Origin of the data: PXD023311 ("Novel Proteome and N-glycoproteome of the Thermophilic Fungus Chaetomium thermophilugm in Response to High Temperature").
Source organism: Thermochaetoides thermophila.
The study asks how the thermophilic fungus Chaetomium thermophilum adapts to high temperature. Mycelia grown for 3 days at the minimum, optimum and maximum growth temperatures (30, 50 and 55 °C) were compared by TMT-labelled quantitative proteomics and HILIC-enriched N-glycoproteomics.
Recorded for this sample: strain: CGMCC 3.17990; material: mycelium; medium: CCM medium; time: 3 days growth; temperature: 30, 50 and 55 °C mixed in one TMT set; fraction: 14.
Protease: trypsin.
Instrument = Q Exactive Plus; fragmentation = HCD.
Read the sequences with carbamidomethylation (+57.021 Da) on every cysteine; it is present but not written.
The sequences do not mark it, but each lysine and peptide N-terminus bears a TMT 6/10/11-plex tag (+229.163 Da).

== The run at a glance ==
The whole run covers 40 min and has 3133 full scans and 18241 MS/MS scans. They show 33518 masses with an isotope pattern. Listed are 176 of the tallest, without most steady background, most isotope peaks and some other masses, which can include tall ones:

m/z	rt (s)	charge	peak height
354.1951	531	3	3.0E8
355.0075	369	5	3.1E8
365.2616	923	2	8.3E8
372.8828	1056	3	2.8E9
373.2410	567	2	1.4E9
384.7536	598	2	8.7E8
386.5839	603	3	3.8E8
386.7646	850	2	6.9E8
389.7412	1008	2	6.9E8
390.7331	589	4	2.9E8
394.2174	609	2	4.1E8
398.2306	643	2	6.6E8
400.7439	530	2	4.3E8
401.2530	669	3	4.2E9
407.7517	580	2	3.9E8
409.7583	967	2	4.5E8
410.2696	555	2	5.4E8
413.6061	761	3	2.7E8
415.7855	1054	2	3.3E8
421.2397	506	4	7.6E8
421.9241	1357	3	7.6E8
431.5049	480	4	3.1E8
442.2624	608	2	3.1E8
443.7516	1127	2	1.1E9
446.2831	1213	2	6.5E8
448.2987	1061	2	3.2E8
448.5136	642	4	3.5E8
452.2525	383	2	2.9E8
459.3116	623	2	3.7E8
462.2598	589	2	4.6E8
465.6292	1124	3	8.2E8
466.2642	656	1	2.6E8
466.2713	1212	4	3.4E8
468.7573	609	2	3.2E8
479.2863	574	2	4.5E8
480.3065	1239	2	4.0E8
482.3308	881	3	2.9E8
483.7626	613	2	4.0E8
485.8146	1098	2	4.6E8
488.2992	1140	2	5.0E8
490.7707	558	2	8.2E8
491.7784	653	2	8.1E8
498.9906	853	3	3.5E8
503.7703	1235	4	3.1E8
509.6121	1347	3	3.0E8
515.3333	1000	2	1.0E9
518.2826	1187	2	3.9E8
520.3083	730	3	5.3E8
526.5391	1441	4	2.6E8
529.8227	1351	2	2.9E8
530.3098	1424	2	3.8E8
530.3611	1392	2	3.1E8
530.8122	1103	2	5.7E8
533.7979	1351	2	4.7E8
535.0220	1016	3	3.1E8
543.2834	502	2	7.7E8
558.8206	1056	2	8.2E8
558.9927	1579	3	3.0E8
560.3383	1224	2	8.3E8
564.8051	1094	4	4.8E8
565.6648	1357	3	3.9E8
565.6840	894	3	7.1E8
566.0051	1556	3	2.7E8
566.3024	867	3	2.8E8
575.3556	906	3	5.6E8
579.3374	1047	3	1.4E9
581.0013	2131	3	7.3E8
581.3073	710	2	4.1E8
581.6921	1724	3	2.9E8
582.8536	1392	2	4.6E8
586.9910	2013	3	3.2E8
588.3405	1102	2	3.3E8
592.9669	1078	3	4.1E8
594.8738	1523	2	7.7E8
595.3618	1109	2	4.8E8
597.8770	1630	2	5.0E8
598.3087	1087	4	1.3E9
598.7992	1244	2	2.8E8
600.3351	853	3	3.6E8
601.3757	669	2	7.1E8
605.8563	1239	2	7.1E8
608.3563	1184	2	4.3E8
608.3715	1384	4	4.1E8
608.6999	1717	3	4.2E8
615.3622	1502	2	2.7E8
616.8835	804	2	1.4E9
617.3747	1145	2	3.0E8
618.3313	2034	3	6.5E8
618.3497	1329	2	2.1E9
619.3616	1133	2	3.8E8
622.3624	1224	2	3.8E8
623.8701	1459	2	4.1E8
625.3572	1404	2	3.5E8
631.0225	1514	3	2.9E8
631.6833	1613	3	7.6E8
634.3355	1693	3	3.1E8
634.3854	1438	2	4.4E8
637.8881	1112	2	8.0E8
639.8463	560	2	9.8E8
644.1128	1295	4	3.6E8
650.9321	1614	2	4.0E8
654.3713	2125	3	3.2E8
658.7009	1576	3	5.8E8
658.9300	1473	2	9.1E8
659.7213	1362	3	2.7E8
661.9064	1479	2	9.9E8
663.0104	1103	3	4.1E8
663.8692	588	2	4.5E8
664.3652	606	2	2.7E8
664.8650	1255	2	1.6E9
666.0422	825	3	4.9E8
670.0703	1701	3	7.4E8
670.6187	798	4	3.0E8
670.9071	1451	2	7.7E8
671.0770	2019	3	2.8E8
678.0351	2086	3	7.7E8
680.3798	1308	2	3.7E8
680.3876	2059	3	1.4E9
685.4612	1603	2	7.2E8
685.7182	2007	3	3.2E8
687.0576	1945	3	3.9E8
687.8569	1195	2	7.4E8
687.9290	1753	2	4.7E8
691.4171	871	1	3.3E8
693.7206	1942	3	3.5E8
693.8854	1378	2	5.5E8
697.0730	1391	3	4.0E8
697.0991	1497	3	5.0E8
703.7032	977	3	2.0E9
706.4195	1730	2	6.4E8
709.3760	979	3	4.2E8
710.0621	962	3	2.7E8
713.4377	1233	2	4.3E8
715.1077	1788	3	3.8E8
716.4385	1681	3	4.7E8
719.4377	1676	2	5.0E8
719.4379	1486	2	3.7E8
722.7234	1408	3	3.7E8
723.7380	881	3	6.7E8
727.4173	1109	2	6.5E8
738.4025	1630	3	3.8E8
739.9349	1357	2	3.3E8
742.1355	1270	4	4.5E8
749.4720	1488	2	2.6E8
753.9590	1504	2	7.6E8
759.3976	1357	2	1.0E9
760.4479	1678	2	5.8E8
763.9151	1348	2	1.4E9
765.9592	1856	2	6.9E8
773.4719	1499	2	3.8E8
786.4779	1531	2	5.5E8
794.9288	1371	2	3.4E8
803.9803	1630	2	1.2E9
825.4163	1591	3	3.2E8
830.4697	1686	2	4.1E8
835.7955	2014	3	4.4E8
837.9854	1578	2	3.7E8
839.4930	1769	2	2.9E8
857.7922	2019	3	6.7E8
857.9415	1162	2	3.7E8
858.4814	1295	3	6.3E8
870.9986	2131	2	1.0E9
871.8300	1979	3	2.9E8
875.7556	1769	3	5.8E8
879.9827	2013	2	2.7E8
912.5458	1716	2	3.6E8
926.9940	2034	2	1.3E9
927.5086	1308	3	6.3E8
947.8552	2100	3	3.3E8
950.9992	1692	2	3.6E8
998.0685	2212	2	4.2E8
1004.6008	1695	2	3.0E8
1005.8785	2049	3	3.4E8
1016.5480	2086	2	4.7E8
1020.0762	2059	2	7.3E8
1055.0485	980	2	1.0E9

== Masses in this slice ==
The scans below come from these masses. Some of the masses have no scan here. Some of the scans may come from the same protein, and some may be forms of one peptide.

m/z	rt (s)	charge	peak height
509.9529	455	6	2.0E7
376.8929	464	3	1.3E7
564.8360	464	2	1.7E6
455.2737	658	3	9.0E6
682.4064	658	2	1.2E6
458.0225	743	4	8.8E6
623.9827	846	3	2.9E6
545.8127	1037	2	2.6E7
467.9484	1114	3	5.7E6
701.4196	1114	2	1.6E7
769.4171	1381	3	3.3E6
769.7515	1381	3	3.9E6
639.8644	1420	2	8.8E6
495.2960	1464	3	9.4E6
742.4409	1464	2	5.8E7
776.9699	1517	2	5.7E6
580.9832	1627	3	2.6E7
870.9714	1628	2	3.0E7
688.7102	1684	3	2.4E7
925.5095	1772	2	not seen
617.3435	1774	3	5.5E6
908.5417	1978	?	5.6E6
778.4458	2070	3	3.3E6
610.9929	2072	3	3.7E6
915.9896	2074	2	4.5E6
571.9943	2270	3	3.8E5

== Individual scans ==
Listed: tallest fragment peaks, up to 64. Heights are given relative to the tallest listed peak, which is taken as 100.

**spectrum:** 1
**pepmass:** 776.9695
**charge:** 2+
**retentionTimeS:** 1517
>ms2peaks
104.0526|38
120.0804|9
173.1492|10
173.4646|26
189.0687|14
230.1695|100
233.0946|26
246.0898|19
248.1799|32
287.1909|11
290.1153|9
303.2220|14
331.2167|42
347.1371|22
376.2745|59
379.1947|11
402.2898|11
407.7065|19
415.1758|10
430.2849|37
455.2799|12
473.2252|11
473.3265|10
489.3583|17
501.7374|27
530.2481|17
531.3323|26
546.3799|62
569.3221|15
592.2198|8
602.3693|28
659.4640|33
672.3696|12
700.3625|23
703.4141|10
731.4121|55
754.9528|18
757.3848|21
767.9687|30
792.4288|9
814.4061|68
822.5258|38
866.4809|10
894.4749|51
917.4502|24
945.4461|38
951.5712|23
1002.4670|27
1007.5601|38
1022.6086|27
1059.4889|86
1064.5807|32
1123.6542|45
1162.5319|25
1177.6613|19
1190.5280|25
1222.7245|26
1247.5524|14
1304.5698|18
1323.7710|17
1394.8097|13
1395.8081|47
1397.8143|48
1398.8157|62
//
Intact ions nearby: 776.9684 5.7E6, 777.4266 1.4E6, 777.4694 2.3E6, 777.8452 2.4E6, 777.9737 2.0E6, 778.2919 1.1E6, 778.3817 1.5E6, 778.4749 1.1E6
Plausible peptides:
1. TVTAEYLGLK (prob. 99%)
Assigned peaks:
230.1695 tag ion
303.2220 a1
331.2167 b1
376.2745 y1
402.2898 a2
430.2849 b2
489.3583 y2
531.3323 b3
546.3799 y3
602.3693 b4
659.4640 y4
703.4141 a5
731.4121 b5
767.9687 prec-H2O^2
822.5258 y5
866.4809 a6
894.4749 b6
951.5712 y6
1007.5601 b7
1022.6086 y7
1064.5807 b8
1123.6542 y8
1177.6613 b9
1222.7245 y9

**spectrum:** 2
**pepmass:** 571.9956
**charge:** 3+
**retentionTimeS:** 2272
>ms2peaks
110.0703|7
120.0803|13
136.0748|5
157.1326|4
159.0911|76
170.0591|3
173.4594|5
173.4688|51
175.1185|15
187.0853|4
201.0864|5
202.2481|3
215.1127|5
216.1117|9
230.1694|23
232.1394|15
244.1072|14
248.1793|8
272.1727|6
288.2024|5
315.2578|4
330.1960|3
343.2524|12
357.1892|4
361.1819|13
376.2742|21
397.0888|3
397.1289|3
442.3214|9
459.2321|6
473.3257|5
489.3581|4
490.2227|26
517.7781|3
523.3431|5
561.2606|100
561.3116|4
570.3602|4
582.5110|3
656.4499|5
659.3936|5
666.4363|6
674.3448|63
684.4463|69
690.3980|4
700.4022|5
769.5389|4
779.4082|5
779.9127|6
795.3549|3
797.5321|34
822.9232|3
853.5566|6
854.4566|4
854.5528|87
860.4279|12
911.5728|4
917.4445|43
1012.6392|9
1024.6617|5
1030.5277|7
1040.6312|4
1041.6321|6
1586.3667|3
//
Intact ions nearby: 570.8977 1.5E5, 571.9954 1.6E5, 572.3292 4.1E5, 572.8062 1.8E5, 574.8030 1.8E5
Plausible peptides:
1. LVELLGWLAEEGR (prob. 99%)
Assigned peaks:
159.0911 W immonium
175.1185 y1
201.0864 int AE
215.1127 y2-NH3
216.1117 int GW-CO
230.1694 tag ion
232.1394 y2
244.1072 int GW
315.2578 a1
343.2524 b1
357.1892 int LGW
361.1819 y3
442.3214 b2
490.2227 y4
561.2606 y5
656.4499 a4
666.4363 b4-H2O
674.3448 y6
684.4463 b4
769.5389 a5
797.5321 b5
854.5528 b6
860.4279 y7
917.4445 y8
1012.6392 a7
1030.5277 y9
1040.6312 b7
1041.6321 b7 isotope

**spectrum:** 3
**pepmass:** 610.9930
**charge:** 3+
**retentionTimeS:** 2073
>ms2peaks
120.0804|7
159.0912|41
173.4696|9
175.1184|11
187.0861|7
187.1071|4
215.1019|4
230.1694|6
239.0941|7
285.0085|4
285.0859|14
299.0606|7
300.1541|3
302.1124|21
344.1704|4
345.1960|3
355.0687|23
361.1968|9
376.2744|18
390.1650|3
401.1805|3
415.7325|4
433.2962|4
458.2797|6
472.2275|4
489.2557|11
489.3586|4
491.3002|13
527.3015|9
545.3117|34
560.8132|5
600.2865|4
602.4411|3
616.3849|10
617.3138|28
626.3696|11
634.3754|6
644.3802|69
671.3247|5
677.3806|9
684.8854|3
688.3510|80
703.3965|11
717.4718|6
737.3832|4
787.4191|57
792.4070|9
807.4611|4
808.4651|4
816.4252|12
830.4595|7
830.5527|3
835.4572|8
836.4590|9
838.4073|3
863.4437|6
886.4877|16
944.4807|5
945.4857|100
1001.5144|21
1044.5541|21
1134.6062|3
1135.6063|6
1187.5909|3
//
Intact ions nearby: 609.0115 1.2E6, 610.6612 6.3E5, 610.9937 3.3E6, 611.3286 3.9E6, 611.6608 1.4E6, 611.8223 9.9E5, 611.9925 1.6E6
Plausible peptides:
1. DLSVWDVVAQQWR (prob. 99%)
Assigned peaks:
159.0912 W immonium
175.1184 y1
187.1071 int SV
215.1019 int DV
230.1694 tag ion
302.1124 int WD
344.1704 y2-NH3
345.1960 b1
361.1968 y2
401.1805 int VWD
458.2797 b2
472.2275 y3-NH3
489.2557 y3
527.3015 b3-H2O
545.3117 b3
600.2865 y4-NH3
616.3849 a4
617.3138 y4
626.3696 b4-H2O
644.3802 b4
671.3247 y5-NH3
688.3510 y5
787.4191 y6
830.4595 b5
886.4877 y7
945.4857 b6
1001.5144 y8
1044.5541 b7
1187.5909 y9

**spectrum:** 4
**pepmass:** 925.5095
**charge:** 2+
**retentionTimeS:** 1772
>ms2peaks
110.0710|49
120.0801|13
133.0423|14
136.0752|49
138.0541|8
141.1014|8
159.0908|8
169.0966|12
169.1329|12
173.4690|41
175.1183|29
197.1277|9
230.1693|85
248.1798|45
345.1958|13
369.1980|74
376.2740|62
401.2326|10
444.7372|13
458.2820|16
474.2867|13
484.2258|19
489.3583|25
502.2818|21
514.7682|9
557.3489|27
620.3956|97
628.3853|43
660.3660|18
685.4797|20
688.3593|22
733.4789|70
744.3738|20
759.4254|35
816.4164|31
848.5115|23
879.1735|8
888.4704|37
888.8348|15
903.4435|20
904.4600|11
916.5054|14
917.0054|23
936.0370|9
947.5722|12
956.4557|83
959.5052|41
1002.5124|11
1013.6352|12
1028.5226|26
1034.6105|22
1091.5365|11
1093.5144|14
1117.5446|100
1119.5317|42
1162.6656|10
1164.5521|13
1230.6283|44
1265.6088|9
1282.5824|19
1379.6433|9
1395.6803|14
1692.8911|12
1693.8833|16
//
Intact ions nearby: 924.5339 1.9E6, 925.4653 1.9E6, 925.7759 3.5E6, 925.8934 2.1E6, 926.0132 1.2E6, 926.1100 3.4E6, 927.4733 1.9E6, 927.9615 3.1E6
Plausible peptides:
1. GNTWQSVDLPFK (prob. 99%)
Assigned peaks:
120.0801 F immonium
159.0908 W immonium
230.1693 tag ion
376.2740 y1
401.2326 b2
474.2867 y6^2
502.2818 b3
620.3956 y3
660.3660 a4
688.3593 b4
733.4789 y4
816.4164 b5
848.5115 y5
903.4435 b6
916.5054 prec-H2O^2
917.0054 prec-NH3^2
947.5722 y6
1002.5124 b7
1034.6105 y7
1117.5446 b8
1162.6656 y8
1230.6283 b9

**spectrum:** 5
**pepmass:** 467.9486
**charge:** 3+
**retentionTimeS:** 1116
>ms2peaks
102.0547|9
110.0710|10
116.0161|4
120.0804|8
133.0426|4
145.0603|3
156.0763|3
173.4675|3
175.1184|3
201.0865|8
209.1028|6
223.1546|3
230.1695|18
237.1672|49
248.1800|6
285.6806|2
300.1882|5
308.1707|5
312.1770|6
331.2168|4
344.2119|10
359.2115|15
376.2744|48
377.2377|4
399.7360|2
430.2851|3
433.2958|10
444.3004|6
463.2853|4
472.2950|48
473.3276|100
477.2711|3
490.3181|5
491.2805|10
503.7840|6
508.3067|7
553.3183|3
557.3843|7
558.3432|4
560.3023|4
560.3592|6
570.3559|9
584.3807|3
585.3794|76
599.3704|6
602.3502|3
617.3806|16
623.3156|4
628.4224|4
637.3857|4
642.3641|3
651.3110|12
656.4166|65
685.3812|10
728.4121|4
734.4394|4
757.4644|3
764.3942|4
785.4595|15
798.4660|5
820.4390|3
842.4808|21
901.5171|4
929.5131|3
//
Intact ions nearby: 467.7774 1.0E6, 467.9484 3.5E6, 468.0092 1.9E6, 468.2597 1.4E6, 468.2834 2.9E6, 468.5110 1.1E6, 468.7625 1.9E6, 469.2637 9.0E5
Plausible peptides:
1. ELLAEGSPK (prob. 99%)
Assigned peaks:
102.0547 E immonium
145.0603 int GS
201.0865 int AE
230.1695 tag ion
237.1672 y2^2
300.1882 y4-H2O^2
331.2168 a1
359.2115 b1
376.2744 y1
444.3004 a2
472.2950 b2
473.3276 y2
557.3843 a3
560.3592 y3
585.3794 b3
599.3704 y4-H2O
617.3806 y4
628.4224 a4
656.4166 b4
728.4121 y5-H2O
757.4644 a5
785.4595 b5
842.4808 b6
901.5171 a7
929.5131 b7
Likely interfering peptide: NFCIVAHIDHGK/4 at m/z 468.01, with y2 433.2958, b2 491.2805, y3 570.3559, b3 651.3110, y4 685.3812, b4 764.3942, y5 798.4660

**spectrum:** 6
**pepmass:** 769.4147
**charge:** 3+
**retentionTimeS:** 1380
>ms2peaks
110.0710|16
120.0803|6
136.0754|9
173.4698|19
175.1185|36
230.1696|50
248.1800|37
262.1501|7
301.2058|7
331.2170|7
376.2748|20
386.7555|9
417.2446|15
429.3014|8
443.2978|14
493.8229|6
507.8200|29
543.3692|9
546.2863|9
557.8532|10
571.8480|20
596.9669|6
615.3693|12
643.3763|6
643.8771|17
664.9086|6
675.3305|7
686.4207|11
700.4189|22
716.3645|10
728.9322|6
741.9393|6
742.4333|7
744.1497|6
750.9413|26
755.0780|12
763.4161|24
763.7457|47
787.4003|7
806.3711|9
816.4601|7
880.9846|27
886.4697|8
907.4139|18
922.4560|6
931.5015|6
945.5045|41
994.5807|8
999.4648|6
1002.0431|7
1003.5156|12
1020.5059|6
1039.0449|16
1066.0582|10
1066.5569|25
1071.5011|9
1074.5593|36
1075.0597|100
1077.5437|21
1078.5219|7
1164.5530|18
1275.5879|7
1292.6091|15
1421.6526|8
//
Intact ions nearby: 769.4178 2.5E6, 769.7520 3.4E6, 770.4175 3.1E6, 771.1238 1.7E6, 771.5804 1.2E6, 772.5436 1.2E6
Plausible peptides:
1. ANKLEQSGLTMEELER (prob. 99%)
Assigned peaks:
175.1185 y1
230.1696 tag ion
301.2058 b1
386.7555 b3^2
417.2446 y3
443.2978 b4^2
507.8200 b5^2
546.2863 y4
571.8480 b6^2
615.3693 b7^2
643.8771 b8^2
675.3305 y5
700.4189 b9^2
741.9393 b10-H2O^2
742.4333 b10-NH3^2
750.9413 b10^2
763.4161 prec-H2O^3
763.7457 prec-NH3^3
806.3711 y6
816.4601 b11^2
880.9846 b12^2
907.4139 y7
945.5045 b13^2
1002.0431 b14^2
1003.5156 y15^2
1020.5059 y8
1066.5569 b15^2
1164.5530 y10
1275.5879 y11-NH3
1292.6091 y11
1421.6526 y12

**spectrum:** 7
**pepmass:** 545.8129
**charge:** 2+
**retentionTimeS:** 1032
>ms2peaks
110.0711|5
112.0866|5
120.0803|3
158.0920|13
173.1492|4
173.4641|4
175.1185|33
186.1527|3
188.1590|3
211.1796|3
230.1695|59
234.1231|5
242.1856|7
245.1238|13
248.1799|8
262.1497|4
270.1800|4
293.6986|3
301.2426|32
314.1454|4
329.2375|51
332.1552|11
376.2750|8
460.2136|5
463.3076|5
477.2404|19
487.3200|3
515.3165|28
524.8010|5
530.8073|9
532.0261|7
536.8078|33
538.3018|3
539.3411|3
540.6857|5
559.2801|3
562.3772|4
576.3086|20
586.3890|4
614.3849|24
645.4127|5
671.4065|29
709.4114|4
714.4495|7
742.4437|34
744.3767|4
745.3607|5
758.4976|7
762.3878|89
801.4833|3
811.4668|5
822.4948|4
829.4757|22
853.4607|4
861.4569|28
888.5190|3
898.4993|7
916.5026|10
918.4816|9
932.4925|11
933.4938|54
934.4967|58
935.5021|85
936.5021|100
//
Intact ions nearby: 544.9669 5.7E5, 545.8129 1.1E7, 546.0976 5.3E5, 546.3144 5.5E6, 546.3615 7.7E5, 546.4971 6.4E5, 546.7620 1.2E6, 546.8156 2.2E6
Plausible peptides:
1. VWVGASSR (prob. 99%)
Assigned peaks:
112.0866 R-NH3 immonium
158.0920 y1-NH3
175.1185 y1
230.1695 tag ion
245.1238 y2-NH3
262.1497 y2
301.2426 a1
329.2375 b1
332.1552 y3-NH3
460.2136 y5-NH3
477.2404 y5
487.3200 a2
515.3165 b2
536.8078 prec-H2O^2
559.2801 y6-NH3
576.3086 y6
586.3890 a3
614.3849 b3
671.4065 b4
714.4495 a5
742.4437 b5
744.3767 y7-H2O
745.3607 y7-NH3
762.3878 y7
801.4833 a6
811.4668 b6-H2O
829.4757 b6
898.4993 b7-H2O
916.5026 b7

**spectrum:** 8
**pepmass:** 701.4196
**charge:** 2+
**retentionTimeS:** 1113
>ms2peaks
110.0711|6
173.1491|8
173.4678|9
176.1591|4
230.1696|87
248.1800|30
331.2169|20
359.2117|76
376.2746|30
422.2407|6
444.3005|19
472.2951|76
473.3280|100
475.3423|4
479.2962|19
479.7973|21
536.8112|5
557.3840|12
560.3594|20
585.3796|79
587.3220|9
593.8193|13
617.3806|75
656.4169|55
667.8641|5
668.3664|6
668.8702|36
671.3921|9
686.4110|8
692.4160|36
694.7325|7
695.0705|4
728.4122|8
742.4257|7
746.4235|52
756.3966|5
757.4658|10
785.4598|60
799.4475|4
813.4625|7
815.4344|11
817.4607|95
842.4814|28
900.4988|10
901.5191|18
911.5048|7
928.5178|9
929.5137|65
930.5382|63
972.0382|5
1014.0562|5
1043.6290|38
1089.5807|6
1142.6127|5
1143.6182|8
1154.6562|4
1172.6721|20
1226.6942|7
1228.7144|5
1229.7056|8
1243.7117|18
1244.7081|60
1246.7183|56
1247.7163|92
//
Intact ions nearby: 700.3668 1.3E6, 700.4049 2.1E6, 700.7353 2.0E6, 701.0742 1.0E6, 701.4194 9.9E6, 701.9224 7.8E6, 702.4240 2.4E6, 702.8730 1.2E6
Same neutral mass as scan 5, at another charge and at about the same time. The peaks in common include that scan's b4, b5, b6, b7, y1, y2, y3 and y4.
Plausible peptides:
1. ELLAEGSPK (prob. 99%)
Assigned peaks:
230.1696 tag ion
331.2169 a1
359.2117 b1
376.2746 y1
444.3005 a2
472.2951 b2
473.3280 y2
557.3840 a3
560.3594 y3
585.3796 b3
617.3806 y4
656.4169 b4
692.4160 prec-H2O^2
728.4122 y5-H2O
746.4235 y5
757.4658 a5
785.4598 b5
799.4475 y6-H2O
817.4607 y6
842.4814 b6
901.5191 a7
911.5048 b7-H2O
929.5137 b7
930.5382 y7
1043.6290 y8

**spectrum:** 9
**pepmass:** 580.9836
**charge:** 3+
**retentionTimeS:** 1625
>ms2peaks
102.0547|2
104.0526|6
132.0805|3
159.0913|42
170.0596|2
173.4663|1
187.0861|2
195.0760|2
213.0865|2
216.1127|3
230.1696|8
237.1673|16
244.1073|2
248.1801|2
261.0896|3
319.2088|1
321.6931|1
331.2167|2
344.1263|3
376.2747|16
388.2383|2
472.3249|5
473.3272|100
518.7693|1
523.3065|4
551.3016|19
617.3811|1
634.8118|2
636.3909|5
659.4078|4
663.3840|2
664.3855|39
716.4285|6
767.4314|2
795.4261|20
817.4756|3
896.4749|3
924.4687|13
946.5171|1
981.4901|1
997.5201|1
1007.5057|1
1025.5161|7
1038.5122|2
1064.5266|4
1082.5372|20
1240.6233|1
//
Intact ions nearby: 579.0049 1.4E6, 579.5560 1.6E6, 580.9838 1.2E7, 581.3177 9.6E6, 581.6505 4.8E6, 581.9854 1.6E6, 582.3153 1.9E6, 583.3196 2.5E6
Plausible peptides:
1. TGYIMETGWPK (prob. 99%)
Assigned peaks:
102.0547 E immonium
104.0526 M immonium
159.0913 W immonium
216.1127 int GW-CO
230.1696 tag ion
237.1673 y2^2
244.1073 int GW
261.0896 int ME
321.6931 y3-NH3^2
331.2167 b1
376.2747 y1
388.2383 b2
473.3272 y2
523.3065 a3
551.3016 b3
636.3909 a4
659.4078 y3
664.3855 b4
716.4285 y4
767.4314 a5
795.4261 b5
817.4756 y5
896.4749 a6
924.4687 b6
946.5171 y6
997.5201 a7
1007.5057 b7-H2O
1025.5161 b7
1064.5266 b8-H2O
1082.5372 b8

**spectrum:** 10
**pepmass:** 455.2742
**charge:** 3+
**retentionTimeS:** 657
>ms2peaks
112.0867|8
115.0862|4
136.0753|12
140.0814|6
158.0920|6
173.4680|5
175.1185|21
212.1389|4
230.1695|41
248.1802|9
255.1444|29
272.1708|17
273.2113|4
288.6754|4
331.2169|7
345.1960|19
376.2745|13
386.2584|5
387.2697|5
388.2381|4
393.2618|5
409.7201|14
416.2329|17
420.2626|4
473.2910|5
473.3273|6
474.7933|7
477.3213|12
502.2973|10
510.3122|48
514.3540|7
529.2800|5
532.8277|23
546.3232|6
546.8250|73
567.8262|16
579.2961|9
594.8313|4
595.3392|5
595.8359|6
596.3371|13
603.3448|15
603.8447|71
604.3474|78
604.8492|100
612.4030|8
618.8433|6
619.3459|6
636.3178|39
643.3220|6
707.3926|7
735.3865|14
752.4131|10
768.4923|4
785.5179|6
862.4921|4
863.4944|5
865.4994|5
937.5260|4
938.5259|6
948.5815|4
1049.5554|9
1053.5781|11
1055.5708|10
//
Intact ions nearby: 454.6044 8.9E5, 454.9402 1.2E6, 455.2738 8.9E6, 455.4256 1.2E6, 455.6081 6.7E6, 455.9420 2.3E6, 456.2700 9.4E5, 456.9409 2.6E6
Plausible peptides:
1. DAYGVKPR (prob. 99%)
Assigned peaks:
112.0867 R-NH3 immonium
136.0753 Y immonium
158.0920 y1-NH3
175.1185 y1
230.1695 tag ion
255.1444 y2-NH3
272.1708 y2
345.1960 b1
388.2381 a2
393.2618 y5^2
416.2329 b2
474.7933 y6^2
510.3122 y7^2
514.3540 int GVK
546.8250 b6^2
579.2961 b3
612.4030 y3-NH3
636.3178 b4
707.3926 a5
735.3865 b5
768.4923 y5-NH3
785.5179 y5
948.5815 y6

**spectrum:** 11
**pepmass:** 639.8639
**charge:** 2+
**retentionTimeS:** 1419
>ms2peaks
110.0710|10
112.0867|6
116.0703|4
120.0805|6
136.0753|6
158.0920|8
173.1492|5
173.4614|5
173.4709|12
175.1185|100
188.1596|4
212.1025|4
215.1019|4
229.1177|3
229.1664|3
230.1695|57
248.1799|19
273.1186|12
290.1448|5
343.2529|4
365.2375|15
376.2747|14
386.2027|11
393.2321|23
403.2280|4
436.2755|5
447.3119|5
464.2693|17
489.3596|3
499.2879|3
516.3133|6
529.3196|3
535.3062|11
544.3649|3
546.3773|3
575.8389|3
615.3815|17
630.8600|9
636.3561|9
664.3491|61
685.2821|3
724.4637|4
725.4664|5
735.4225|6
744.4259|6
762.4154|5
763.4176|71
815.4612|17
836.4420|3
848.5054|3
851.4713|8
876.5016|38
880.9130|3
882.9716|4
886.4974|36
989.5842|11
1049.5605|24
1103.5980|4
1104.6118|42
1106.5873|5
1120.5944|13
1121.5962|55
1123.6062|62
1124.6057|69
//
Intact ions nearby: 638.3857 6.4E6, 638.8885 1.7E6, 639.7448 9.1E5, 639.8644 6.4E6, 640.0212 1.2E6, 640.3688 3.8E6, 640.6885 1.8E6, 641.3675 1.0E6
Plausible peptides:
1. YAAEVILDR (prob. 99%)
Assigned peaks:
112.0867 R-NH3 immonium
136.0753 Y immonium
158.0920 y1-NH3
175.1185 y1
229.1177 int EV
230.1695 tag ion
273.1186 y2-NH3
290.1448 y2
365.2375 a1
386.2027 y3-NH3
393.2321 b1
403.2280 y3
436.2755 a2
464.2693 b2
499.2879 y4-NH3
516.3133 y4
535.3062 b3
615.3815 y5
630.8600 prec-H2O^2
636.3561 a4
664.3491 b4
735.4225 a5
744.4259 y6
763.4176 b5
815.4612 y7
848.5054 a6
876.5016 b6
886.4974 y8
989.5842 b7
1104.6118 b8

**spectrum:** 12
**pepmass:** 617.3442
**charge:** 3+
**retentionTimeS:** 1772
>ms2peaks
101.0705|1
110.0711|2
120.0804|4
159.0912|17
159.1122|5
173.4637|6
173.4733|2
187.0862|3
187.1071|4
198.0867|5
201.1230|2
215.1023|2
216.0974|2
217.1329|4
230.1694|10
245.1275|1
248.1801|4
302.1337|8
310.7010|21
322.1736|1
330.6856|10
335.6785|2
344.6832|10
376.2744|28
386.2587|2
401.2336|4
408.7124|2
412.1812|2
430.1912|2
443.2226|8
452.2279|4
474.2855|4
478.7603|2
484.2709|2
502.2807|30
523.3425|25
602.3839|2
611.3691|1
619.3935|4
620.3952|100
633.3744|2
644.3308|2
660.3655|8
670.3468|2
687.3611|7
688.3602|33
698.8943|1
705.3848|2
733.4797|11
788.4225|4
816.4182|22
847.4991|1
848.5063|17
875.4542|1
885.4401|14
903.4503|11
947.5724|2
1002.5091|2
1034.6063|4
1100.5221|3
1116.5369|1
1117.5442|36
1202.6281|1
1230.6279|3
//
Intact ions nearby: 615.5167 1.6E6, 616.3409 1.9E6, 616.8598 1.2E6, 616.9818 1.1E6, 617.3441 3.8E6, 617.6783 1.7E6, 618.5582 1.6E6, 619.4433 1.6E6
The same neutral mass as scan 4, at another charge and at about the same time. Recurring here: that scan's b9, y1, y3, y4, y5, y6, y6^2 and y7.
Plausible peptides:
1. GNTWQSVDLPFK (prob. 99%)
Assigned peaks:
101.0705 Q immonium
120.0804 F immonium
159.0912 W immonium
159.1122 int SV-CO
187.1071 int SV
198.0867 int NT-H2O
215.1023 int VD
216.0974 int NT
217.1329 int PF-CO
230.1694 tag ion
245.1275 int PF
302.1337 int SVD
310.7010 y3^2
376.2744 y1
401.2336 b2
430.1912 int QSVD
474.2855 y6^2
484.2709 b3-H2O
502.2807 b3
523.3425 y2
602.3839 y3-H2O
620.3952 y3
660.3655 a4
670.3468 b4-H2O
688.3602 b4
733.4797 y4
788.4225 a5
816.4182 b5
848.5063 y5
875.4542 a6
885.4401 b6-H2O
903.4503 b6
947.5724 y6
1002.5091 b7
1034.6063 y7
1100.5221 b8-NH3
1117.5442 b8
1202.6281 a9
1230.6279 b9

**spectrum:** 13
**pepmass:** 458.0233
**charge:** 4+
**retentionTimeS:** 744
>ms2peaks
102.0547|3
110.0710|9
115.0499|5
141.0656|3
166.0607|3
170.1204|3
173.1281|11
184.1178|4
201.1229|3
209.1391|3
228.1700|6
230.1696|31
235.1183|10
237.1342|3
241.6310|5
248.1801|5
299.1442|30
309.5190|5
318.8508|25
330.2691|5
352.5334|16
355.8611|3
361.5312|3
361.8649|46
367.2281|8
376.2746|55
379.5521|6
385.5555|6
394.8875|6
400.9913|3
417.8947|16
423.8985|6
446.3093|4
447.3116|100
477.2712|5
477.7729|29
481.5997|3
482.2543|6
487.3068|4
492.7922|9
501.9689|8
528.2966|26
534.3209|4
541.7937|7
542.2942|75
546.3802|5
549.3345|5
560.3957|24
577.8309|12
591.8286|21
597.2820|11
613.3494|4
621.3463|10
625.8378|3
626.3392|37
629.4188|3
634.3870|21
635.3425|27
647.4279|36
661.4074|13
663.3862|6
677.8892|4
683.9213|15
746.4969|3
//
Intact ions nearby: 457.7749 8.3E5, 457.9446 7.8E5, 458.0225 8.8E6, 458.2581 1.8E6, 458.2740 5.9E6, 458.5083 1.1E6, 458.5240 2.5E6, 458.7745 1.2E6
Plausible peptides:
1. HDDKEVSLAK (prob. 99%)
Assigned peaks:
102.0547 E immonium
110.0710 H immonium
173.1281 int SL-CO
184.1178 b1^2
201.1229 int SL
230.1696 tag ion
241.6310 b2^2
299.1442 b3^2
318.8508 b4^3
361.8649 b5^3
367.2281 b1
376.2746 y1
394.8875 b6^3
423.8985 b7^3
447.3116 y2
477.7729 b4^2
482.2543 b2
487.3068 int KE
542.2942 b5^2
560.3957 y3
591.8286 b6^2
597.2820 b3
626.3392 b7-H2O^2
629.4188 y4-H2O
635.3425 b7^2
647.4279 y4
746.4969 y5

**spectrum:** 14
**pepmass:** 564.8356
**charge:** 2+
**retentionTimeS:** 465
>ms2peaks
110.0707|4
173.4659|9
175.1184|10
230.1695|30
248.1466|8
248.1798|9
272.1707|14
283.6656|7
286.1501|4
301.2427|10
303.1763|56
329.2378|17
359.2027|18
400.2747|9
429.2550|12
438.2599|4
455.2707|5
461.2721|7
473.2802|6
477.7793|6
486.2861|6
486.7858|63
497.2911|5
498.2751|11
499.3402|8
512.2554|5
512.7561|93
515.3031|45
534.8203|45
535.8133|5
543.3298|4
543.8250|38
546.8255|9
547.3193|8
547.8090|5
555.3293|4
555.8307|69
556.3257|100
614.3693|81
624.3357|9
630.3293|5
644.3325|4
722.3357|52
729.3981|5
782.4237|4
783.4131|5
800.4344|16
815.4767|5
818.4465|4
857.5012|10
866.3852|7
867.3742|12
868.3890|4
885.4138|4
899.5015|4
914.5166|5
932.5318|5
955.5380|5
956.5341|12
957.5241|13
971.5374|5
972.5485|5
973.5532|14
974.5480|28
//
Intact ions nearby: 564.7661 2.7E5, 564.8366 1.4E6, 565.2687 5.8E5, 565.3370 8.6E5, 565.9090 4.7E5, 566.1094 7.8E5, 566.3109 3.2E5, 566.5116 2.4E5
Plausible peptides:
1. VAVDSRPR (prob. 99%)
Assigned peaks:
175.1184 y1
230.1695 tag ion
272.1707 y2
301.2427 a1
329.2378 b1
400.2747 b2
429.2550 b6^2
477.7793 b7^2
497.2911 y4-H2O
498.2751 y4-NH3
499.3402 b3
515.3031 y4
555.8307 prec-H2O^2
556.3257 prec-NH3^2
614.3693 b4
630.3293 y5
729.3981 y6
782.4237 y7-H2O
783.4131 y7-NH3
800.4344 y7
857.5012 b6

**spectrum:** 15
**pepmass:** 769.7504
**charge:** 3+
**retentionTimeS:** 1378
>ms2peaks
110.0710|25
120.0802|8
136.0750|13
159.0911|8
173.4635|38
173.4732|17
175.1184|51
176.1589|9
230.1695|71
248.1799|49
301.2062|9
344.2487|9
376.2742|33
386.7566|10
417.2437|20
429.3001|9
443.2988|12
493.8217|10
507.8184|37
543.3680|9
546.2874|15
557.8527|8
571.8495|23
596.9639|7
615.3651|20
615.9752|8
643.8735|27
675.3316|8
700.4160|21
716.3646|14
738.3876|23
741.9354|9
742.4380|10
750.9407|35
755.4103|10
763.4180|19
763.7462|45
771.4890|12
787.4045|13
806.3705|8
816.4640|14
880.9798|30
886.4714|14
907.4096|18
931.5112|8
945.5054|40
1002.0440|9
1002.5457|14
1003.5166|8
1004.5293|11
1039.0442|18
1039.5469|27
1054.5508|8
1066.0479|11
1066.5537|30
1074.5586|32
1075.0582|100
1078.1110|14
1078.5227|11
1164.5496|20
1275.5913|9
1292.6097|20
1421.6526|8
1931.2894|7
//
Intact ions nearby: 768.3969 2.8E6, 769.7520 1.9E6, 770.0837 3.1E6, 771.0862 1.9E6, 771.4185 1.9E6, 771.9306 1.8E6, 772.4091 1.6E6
Plausible peptides:
1. ANKLEQSGLTMEELER isolated at M+1 (prob. 99%)
Assigned peaks:
175.1184 y1
230.1695 tag ion
301.2062 b1
386.7566 b3^2
417.2437 y3
443.2988 b4^2
507.8184 b5^2
546.2874 y4
571.8495 b6^2
615.3651 b7^2
643.8735 b8^2
675.3316 y5
700.4160 b9^2
741.9354 b10-H2O^2
742.4380 b10-H2O^2 isotope
750.9407 b10^2
763.4180 prec-H2O^3
763.7462 prec-NH3^3
806.3705 y6
816.4640 b11^2
880.9798 b12^2
907.4096 y7
945.5054 b13^2
1002.0440 b14^2
1002.5457 b14^2 isotope
1003.5166 y15^2
1066.5537 b15^2
1164.5496 y10
1275.5913 y11-NH3
1292.6097 y11
1421.6526 y12

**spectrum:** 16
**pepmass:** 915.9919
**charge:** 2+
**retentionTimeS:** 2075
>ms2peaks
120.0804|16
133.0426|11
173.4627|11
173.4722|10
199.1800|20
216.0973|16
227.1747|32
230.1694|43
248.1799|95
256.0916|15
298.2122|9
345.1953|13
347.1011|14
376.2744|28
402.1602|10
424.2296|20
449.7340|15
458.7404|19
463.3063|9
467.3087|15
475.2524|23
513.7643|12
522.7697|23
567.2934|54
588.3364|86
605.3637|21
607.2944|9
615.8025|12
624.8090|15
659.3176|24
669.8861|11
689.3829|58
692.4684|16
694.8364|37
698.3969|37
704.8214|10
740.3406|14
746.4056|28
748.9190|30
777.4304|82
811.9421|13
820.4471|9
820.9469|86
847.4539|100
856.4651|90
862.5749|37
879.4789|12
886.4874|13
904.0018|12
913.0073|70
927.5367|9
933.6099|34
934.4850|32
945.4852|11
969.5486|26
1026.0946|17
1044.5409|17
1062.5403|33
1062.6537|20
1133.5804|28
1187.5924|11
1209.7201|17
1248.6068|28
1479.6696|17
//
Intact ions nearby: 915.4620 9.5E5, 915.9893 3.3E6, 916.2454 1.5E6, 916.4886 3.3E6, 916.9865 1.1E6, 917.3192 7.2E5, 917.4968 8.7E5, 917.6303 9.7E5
The same neutral mass as scan 3, in a different charge state and at about the same time. Shared peaks include scan 3's b1, b6, y7 and y9.
Plausible peptides:
1. DLSVWDVVAQQWR (prob. 90%)
Assigned peaks:
230.1694 tag ion
345.1953 b1
886.4874 y7
945.4852 b6
1187.5924 y9

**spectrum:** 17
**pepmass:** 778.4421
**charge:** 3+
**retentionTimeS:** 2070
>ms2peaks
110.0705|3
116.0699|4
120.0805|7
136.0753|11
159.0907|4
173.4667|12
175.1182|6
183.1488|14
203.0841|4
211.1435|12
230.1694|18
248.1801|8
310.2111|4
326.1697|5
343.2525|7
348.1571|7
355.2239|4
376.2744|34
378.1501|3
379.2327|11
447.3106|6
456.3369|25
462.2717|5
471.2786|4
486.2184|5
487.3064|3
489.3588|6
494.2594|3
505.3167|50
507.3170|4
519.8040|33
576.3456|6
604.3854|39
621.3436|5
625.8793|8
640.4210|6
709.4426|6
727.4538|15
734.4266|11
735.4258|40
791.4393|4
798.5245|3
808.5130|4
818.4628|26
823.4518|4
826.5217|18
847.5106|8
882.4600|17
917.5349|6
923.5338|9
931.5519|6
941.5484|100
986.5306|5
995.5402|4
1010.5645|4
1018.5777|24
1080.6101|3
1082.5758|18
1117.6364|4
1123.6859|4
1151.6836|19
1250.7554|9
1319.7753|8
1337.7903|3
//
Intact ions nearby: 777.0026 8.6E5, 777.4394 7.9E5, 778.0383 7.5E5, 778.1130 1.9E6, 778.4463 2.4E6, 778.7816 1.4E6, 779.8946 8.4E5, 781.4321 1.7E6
Plausible peptides:
1. ILPSSVDPLVSLM(ox)MVEK isolated at M+1 (prob. 90%)
Assigned peaks:
183.1488 int LP-CO
211.1435 int LP
230.1694 tag ion
310.2111 int PLV
326.1697 int DPL
343.2525 b1
348.1571 int SLM(ox)
376.2744 y1
378.1501 int M(ox)MV
456.3369 b2
486.2184 int PSSVD
487.3064 y2-H2O
505.3167 y2
604.3854 y3
640.4210 b4
709.4426 b5-H2O
727.4538 b5
735.4258 y4
798.5245 a6
808.5130 b6-H2O
818.4628 y5-CH4SO
826.5217 b6
882.4600 y5
923.5338 b7-H2O
931.5519 y6-CH4SO
941.5484 b7
986.5306 y16-H2O^2
995.5402 y6
1018.5777 y7-CH4SO
1082.5758 y7
1123.6859 a9
1151.6836 b9
1250.7554 b10
1319.7753 b11-H2O
1337.7903 b11

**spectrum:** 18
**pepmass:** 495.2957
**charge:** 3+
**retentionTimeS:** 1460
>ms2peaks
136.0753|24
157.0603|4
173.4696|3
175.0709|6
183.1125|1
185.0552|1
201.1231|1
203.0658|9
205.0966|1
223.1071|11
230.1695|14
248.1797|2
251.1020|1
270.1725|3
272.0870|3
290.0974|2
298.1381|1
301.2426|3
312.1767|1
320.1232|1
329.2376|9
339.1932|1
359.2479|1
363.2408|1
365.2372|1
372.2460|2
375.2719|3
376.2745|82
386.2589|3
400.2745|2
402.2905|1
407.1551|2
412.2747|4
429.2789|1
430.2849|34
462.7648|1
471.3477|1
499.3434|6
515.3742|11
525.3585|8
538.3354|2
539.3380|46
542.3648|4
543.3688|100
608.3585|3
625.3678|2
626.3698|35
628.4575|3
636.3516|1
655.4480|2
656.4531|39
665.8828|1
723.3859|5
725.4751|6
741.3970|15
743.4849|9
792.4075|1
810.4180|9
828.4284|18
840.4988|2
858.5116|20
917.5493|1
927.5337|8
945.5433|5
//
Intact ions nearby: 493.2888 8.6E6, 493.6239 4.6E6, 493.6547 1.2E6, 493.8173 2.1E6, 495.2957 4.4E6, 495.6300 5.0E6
Plausible peptides:
1. VTLLSDSYK (prob. 99%)
Assigned peaks:
136.0753 Y immonium
175.0709 int SD-CO
183.1125 int LS-H2O
185.0552 int SD-H2O
201.1231 int LS
203.0658 int SD
223.1071 int SY-CO
230.1695 tag ion
251.1020 int SY
270.1725 y2^2
272.0870 int SDS-H2O
290.0974 int SDS
301.2426 a1
329.2376 b1
359.2479 y1-NH3
376.2745 y1
402.2905 a2
412.2747 b2-H2O
430.2849 b2
515.3742 a3
525.3585 b3-H2O
539.3380 y2
543.3688 b3
608.3585 y3-H2O
626.3698 y3
628.4575 a4
656.4531 b4
723.3859 y4-H2O
725.4751 b5-H2O
741.3970 y4
743.4849 b5
810.4180 y5-H2O
828.4284 y5
840.4988 b6-H2O
858.5116 b6
917.5493 a7
927.5337 b7-H2O
945.5433 b7

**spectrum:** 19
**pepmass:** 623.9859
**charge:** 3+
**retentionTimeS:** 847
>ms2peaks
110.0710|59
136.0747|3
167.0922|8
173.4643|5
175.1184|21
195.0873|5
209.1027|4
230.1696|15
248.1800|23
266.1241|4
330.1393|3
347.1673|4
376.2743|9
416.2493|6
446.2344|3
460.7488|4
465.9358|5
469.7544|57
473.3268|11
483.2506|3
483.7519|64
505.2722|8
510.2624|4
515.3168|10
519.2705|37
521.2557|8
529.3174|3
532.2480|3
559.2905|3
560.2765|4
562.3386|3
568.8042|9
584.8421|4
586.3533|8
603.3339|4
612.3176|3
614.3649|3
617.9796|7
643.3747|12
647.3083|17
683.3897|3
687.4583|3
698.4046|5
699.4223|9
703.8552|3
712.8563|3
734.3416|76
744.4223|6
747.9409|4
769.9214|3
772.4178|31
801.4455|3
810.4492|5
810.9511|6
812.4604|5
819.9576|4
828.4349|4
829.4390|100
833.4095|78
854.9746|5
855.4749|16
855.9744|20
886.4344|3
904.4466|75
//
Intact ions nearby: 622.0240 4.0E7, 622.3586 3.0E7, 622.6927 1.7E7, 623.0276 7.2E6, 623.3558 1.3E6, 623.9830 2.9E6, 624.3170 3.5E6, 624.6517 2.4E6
Plausible peptides:
1. WVAGEGHAVSSNVGDR (prob. 99%)
Assigned peaks:
110.0710 H immonium
167.0922 int GH-CO
175.1184 y1
195.0873 int GH
209.1027 int HA
230.1696 tag ion
266.1241 int GHA
330.1393 y3-NH3
347.1673 y3
416.2493 b1
446.2344 y4
483.7519 b7^2
510.2624 b8-H2O^2
515.3168 b2
519.2705 b8^2
521.2557 y10^2
560.2765 y5
568.8042 b9^2
586.3533 b3
612.3176 b10^2
617.9796 prec-H2O^3
643.3747 b4
647.3083 y6
703.8552 b12-H2O^2
712.8563 b12^2
734.3416 y7
744.4223 a5
772.4178 b5
801.4455 a6
829.4390 b6
833.4095 y8
886.4344 y9-H2O
904.4466 y9

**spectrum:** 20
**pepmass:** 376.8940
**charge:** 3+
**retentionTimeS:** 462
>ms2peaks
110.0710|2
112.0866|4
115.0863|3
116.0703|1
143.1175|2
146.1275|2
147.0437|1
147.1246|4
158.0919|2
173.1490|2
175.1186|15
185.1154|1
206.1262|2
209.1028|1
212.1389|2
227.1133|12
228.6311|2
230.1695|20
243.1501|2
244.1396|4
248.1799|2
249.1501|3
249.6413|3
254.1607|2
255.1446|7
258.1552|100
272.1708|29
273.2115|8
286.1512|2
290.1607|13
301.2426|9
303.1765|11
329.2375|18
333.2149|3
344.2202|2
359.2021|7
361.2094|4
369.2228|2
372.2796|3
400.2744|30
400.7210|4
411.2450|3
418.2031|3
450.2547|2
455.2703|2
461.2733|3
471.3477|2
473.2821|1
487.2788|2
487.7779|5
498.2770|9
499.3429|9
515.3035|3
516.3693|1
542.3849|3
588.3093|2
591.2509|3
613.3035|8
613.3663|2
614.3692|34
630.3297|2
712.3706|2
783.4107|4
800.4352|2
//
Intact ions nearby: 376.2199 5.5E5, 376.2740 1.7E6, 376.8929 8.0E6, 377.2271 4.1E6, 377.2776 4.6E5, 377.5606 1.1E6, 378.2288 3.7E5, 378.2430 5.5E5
Same neutral mass as scan 14, at another charge and at about the same time. The peaks in common include scan 14's b2, b3, b4, y1, y2, y4, y5 and y7.
Plausible peptides:
1. VAVDSRPR (prob. 99%)
Assigned peaks:
112.0866 R-NH3 immonium
158.0919 y1-NH3
175.1186 y1
206.1262 y3-NH3^2
230.1695 tag ion
244.1396 int SR
249.1501 y4-H2O^2
249.6413 y4-NH3^2
254.1607 y2-H2O
255.1446 y2-NH3
258.1552 y4^2
272.1708 y2
301.2426 a1
329.2375 b1
372.2796 a2
400.2744 b2
400.7210 y7^2
411.2450 y3-NH3
471.3477 a3
498.2770 y4-NH3
499.3429 b3
515.3035 y4
613.3035 y5-NH3
614.3692 b4
630.3297 y5
712.3706 y6-NH3
783.4107 y7-NH3
800.4352 y7

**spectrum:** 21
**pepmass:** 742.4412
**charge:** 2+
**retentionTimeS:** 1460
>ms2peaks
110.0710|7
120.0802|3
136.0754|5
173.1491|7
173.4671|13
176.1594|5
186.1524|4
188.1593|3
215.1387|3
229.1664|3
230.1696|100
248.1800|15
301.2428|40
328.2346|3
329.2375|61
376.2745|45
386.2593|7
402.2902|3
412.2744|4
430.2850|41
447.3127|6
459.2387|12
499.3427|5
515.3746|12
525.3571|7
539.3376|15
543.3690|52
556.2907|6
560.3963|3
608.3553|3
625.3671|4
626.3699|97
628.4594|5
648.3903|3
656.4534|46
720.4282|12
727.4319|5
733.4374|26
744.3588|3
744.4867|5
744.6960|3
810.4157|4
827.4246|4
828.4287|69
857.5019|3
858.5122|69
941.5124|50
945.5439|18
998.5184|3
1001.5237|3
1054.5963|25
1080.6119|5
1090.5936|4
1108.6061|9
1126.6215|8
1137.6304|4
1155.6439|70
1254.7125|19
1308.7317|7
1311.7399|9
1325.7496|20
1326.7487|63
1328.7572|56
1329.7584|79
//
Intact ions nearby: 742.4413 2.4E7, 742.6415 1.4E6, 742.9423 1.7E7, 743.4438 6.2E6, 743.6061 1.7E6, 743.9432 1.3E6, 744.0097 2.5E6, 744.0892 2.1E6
Same neutral mass as scan 18, at another charge and at about the same time. The peaks in common include scan 18's b3, b4, b6, b7, y1, y2, y3 and y5.
Plausible peptides:
1. VTLLSDSYK (prob. 99%)
Assigned peaks:
136.0754 Y immonium
215.1387 int TL
230.1696 tag ion
301.2428 a1
329.2375 b1
376.2745 y1
402.2902 a2
412.2744 b2-H2O
430.2850 b2
515.3746 a3
525.3571 b3-H2O
539.3376 y2
543.3690 b3
608.3553 y3-H2O
626.3699 y3
628.4594 a4
656.4534 b4
733.4374 prec-H2O^2
810.4157 y5-H2O
828.4287 y5
858.5122 b6
941.5124 y6
945.5439 b7
1054.5963 y7
1080.6119 a8
1090.5936 b8-H2O
1108.6061 b8
1137.6304 y8-H2O
1155.6439 y8

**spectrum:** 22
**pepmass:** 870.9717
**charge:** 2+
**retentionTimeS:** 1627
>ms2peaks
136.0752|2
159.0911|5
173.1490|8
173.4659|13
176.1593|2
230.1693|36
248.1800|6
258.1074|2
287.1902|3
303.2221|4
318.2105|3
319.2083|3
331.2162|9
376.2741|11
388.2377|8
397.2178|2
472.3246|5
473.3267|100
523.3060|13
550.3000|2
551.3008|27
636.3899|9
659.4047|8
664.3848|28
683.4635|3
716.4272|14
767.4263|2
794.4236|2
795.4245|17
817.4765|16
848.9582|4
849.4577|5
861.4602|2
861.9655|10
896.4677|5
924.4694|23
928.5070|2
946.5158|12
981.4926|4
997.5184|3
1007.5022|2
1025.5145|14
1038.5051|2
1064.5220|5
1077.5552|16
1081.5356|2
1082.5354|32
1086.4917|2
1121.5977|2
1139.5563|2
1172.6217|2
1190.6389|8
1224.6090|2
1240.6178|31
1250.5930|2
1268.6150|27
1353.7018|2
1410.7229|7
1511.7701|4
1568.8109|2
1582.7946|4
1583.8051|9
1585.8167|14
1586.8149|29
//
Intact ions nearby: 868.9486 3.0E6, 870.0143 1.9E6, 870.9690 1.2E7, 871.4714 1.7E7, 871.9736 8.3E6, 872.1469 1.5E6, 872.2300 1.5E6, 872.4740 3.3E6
The same neutral mass as scan 9, in a different charge state and at about the same time. The peaks in common include scan 9's b7, b8, y1, y2, y3, y4, y5 and y6.
Plausible peptides:
1. TGYIMETGWPK (prob. 99%)
Assigned peaks:
136.0752 Y immonium
159.0911 W immonium
230.1693 tag ion
303.2221 a1
331.2162 b1
376.2741 y1
388.2377 b2
473.3267 y2
523.3060 a3
551.3008 b3
636.3899 a4
659.4047 y3
664.3848 b4
716.4272 y4
767.4263 a5
795.4245 b5
817.4765 y5
861.9655 prec-H2O^2
896.4677 a6
924.4694 b6
928.5070 y6-H2O
946.5158 y6
997.5184 a7
1007.5022 b7-H2O
1025.5145 b7
1064.5220 b8-H2O
1077.5552 y7
1082.5354 b8
1172.6217 y8-H2O
1190.6389 y8
1240.6178 a9
1250.5930 b9-H2O
1268.6150 b9
1353.7018 y9
1410.7229 y10

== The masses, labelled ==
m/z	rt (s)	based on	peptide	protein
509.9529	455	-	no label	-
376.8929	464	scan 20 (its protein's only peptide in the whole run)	VAVDSRPR	3-phytase (G0SHG8) (rests on one peptide)
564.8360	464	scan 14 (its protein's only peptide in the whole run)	VAVDSRPR	3-phytase (G0SHG8) (rests on one peptide)
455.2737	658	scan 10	DAYGVKPR	Uncharacterized protein (G0S135)
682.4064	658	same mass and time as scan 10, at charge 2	DAYGVKPR	Uncharacterized protein (G0S135)
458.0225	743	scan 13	HDDKEVSLAK	26S proteasome regulatory subunit 8 homolog (G0RYS1)
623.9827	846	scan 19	WVAGEGHAVSSNVGDR	Beta-glucosidase cel3A (G0S9P9)
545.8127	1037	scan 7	VWVGASSR	Beta-glucosidase cel3A (G0S9P9)
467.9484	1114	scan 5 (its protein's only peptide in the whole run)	ELLAEGSPK	ER membrane protein complex subunit 2 (G0SGK9) (rests on one peptide)
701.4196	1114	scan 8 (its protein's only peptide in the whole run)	ELLAEGSPK	ER membrane protein complex subunit 2 (G0SGK9) (rests on one peptide)
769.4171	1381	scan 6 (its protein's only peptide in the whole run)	ANKLEQSGLTMEELER	NCT transcriptional regulatory complex subunit B (G0S148) (rests on one peptide)
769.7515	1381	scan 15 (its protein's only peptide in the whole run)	ANKLEQSGLTMEELER isolated at M+1	NCT transcriptional regulatory complex subunit B (G0S148) (rests on one peptide)
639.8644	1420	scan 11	YAAEVILDR	Uncharacterized protein (G0S135)
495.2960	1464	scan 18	VTLLSDSYK	26S proteasome regulatory subunit 8 homolog (G0RYS1)
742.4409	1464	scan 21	VTLLSDSYK	26S proteasome regulatory subunit 8 homolog (G0RYS1)
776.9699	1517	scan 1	TVTAEYLGLK	Uncharacterized protein (G0S135)
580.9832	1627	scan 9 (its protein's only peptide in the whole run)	TGYIMETGWPK	Probable beta-glucosidase btgE (G0SEU4) (rests on one peptide)
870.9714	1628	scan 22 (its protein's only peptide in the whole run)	TGYIMETGWPK	Probable beta-glucosidase btgE (G0SEU4) (rests on one peptide)
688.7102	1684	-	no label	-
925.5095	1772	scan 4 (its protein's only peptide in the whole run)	GNTWQSVDLPFK	CBM1 domain-containing protein (G0SA22) (rests on one peptide)
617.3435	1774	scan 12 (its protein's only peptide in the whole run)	GNTWQSVDLPFK	CBM1 domain-containing protein (G0SA22) (rests on one peptide)
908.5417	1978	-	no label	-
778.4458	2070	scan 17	ILPSSVDPLVSLM(ox)MVEK isolated at M+1	26S proteasome regulatory subunit 8 homolog (G0RYS1)
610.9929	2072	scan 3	DLSVWDVVAQQWR	Beta-glucosidase cel3A (G0S9P9)
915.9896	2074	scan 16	DLSVWDVVAQQWR	Beta-glucosidase cel3A (G0S9P9)
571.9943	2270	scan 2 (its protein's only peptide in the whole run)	LVELLGWLAEEGR	Glycerophosphodiester phosphodiesterase-like protein (G0SDR0) (rests on one peptide)

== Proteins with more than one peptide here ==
- Scans 1, 10 and 11: 3 peptides of Uncharacterized protein (CTHT_0012200, G0S135, Chaetomium thermophilum). These scans cover residues 408-416, 492-499 and 807-816 of its 933 residues.
- Scans 3, 7, 16 and 19: 3 peptides of Beta-glucosidase cel3A (CTHT_0046670, G0S9P9, Chaetomium thermophilum). These scans cover residues 255-270, 790-802 and 810-817 of its 827 residues.
- Scans 13, 17, 18 and 21: 3 peptides of 26S proteasome regulatory subunit 8 homolog (CTHT_0007690, G0RYS1, Chaetomium thermophilum). These scans cover residues 97-105, 109-125 and 377-386 of its 389 residues.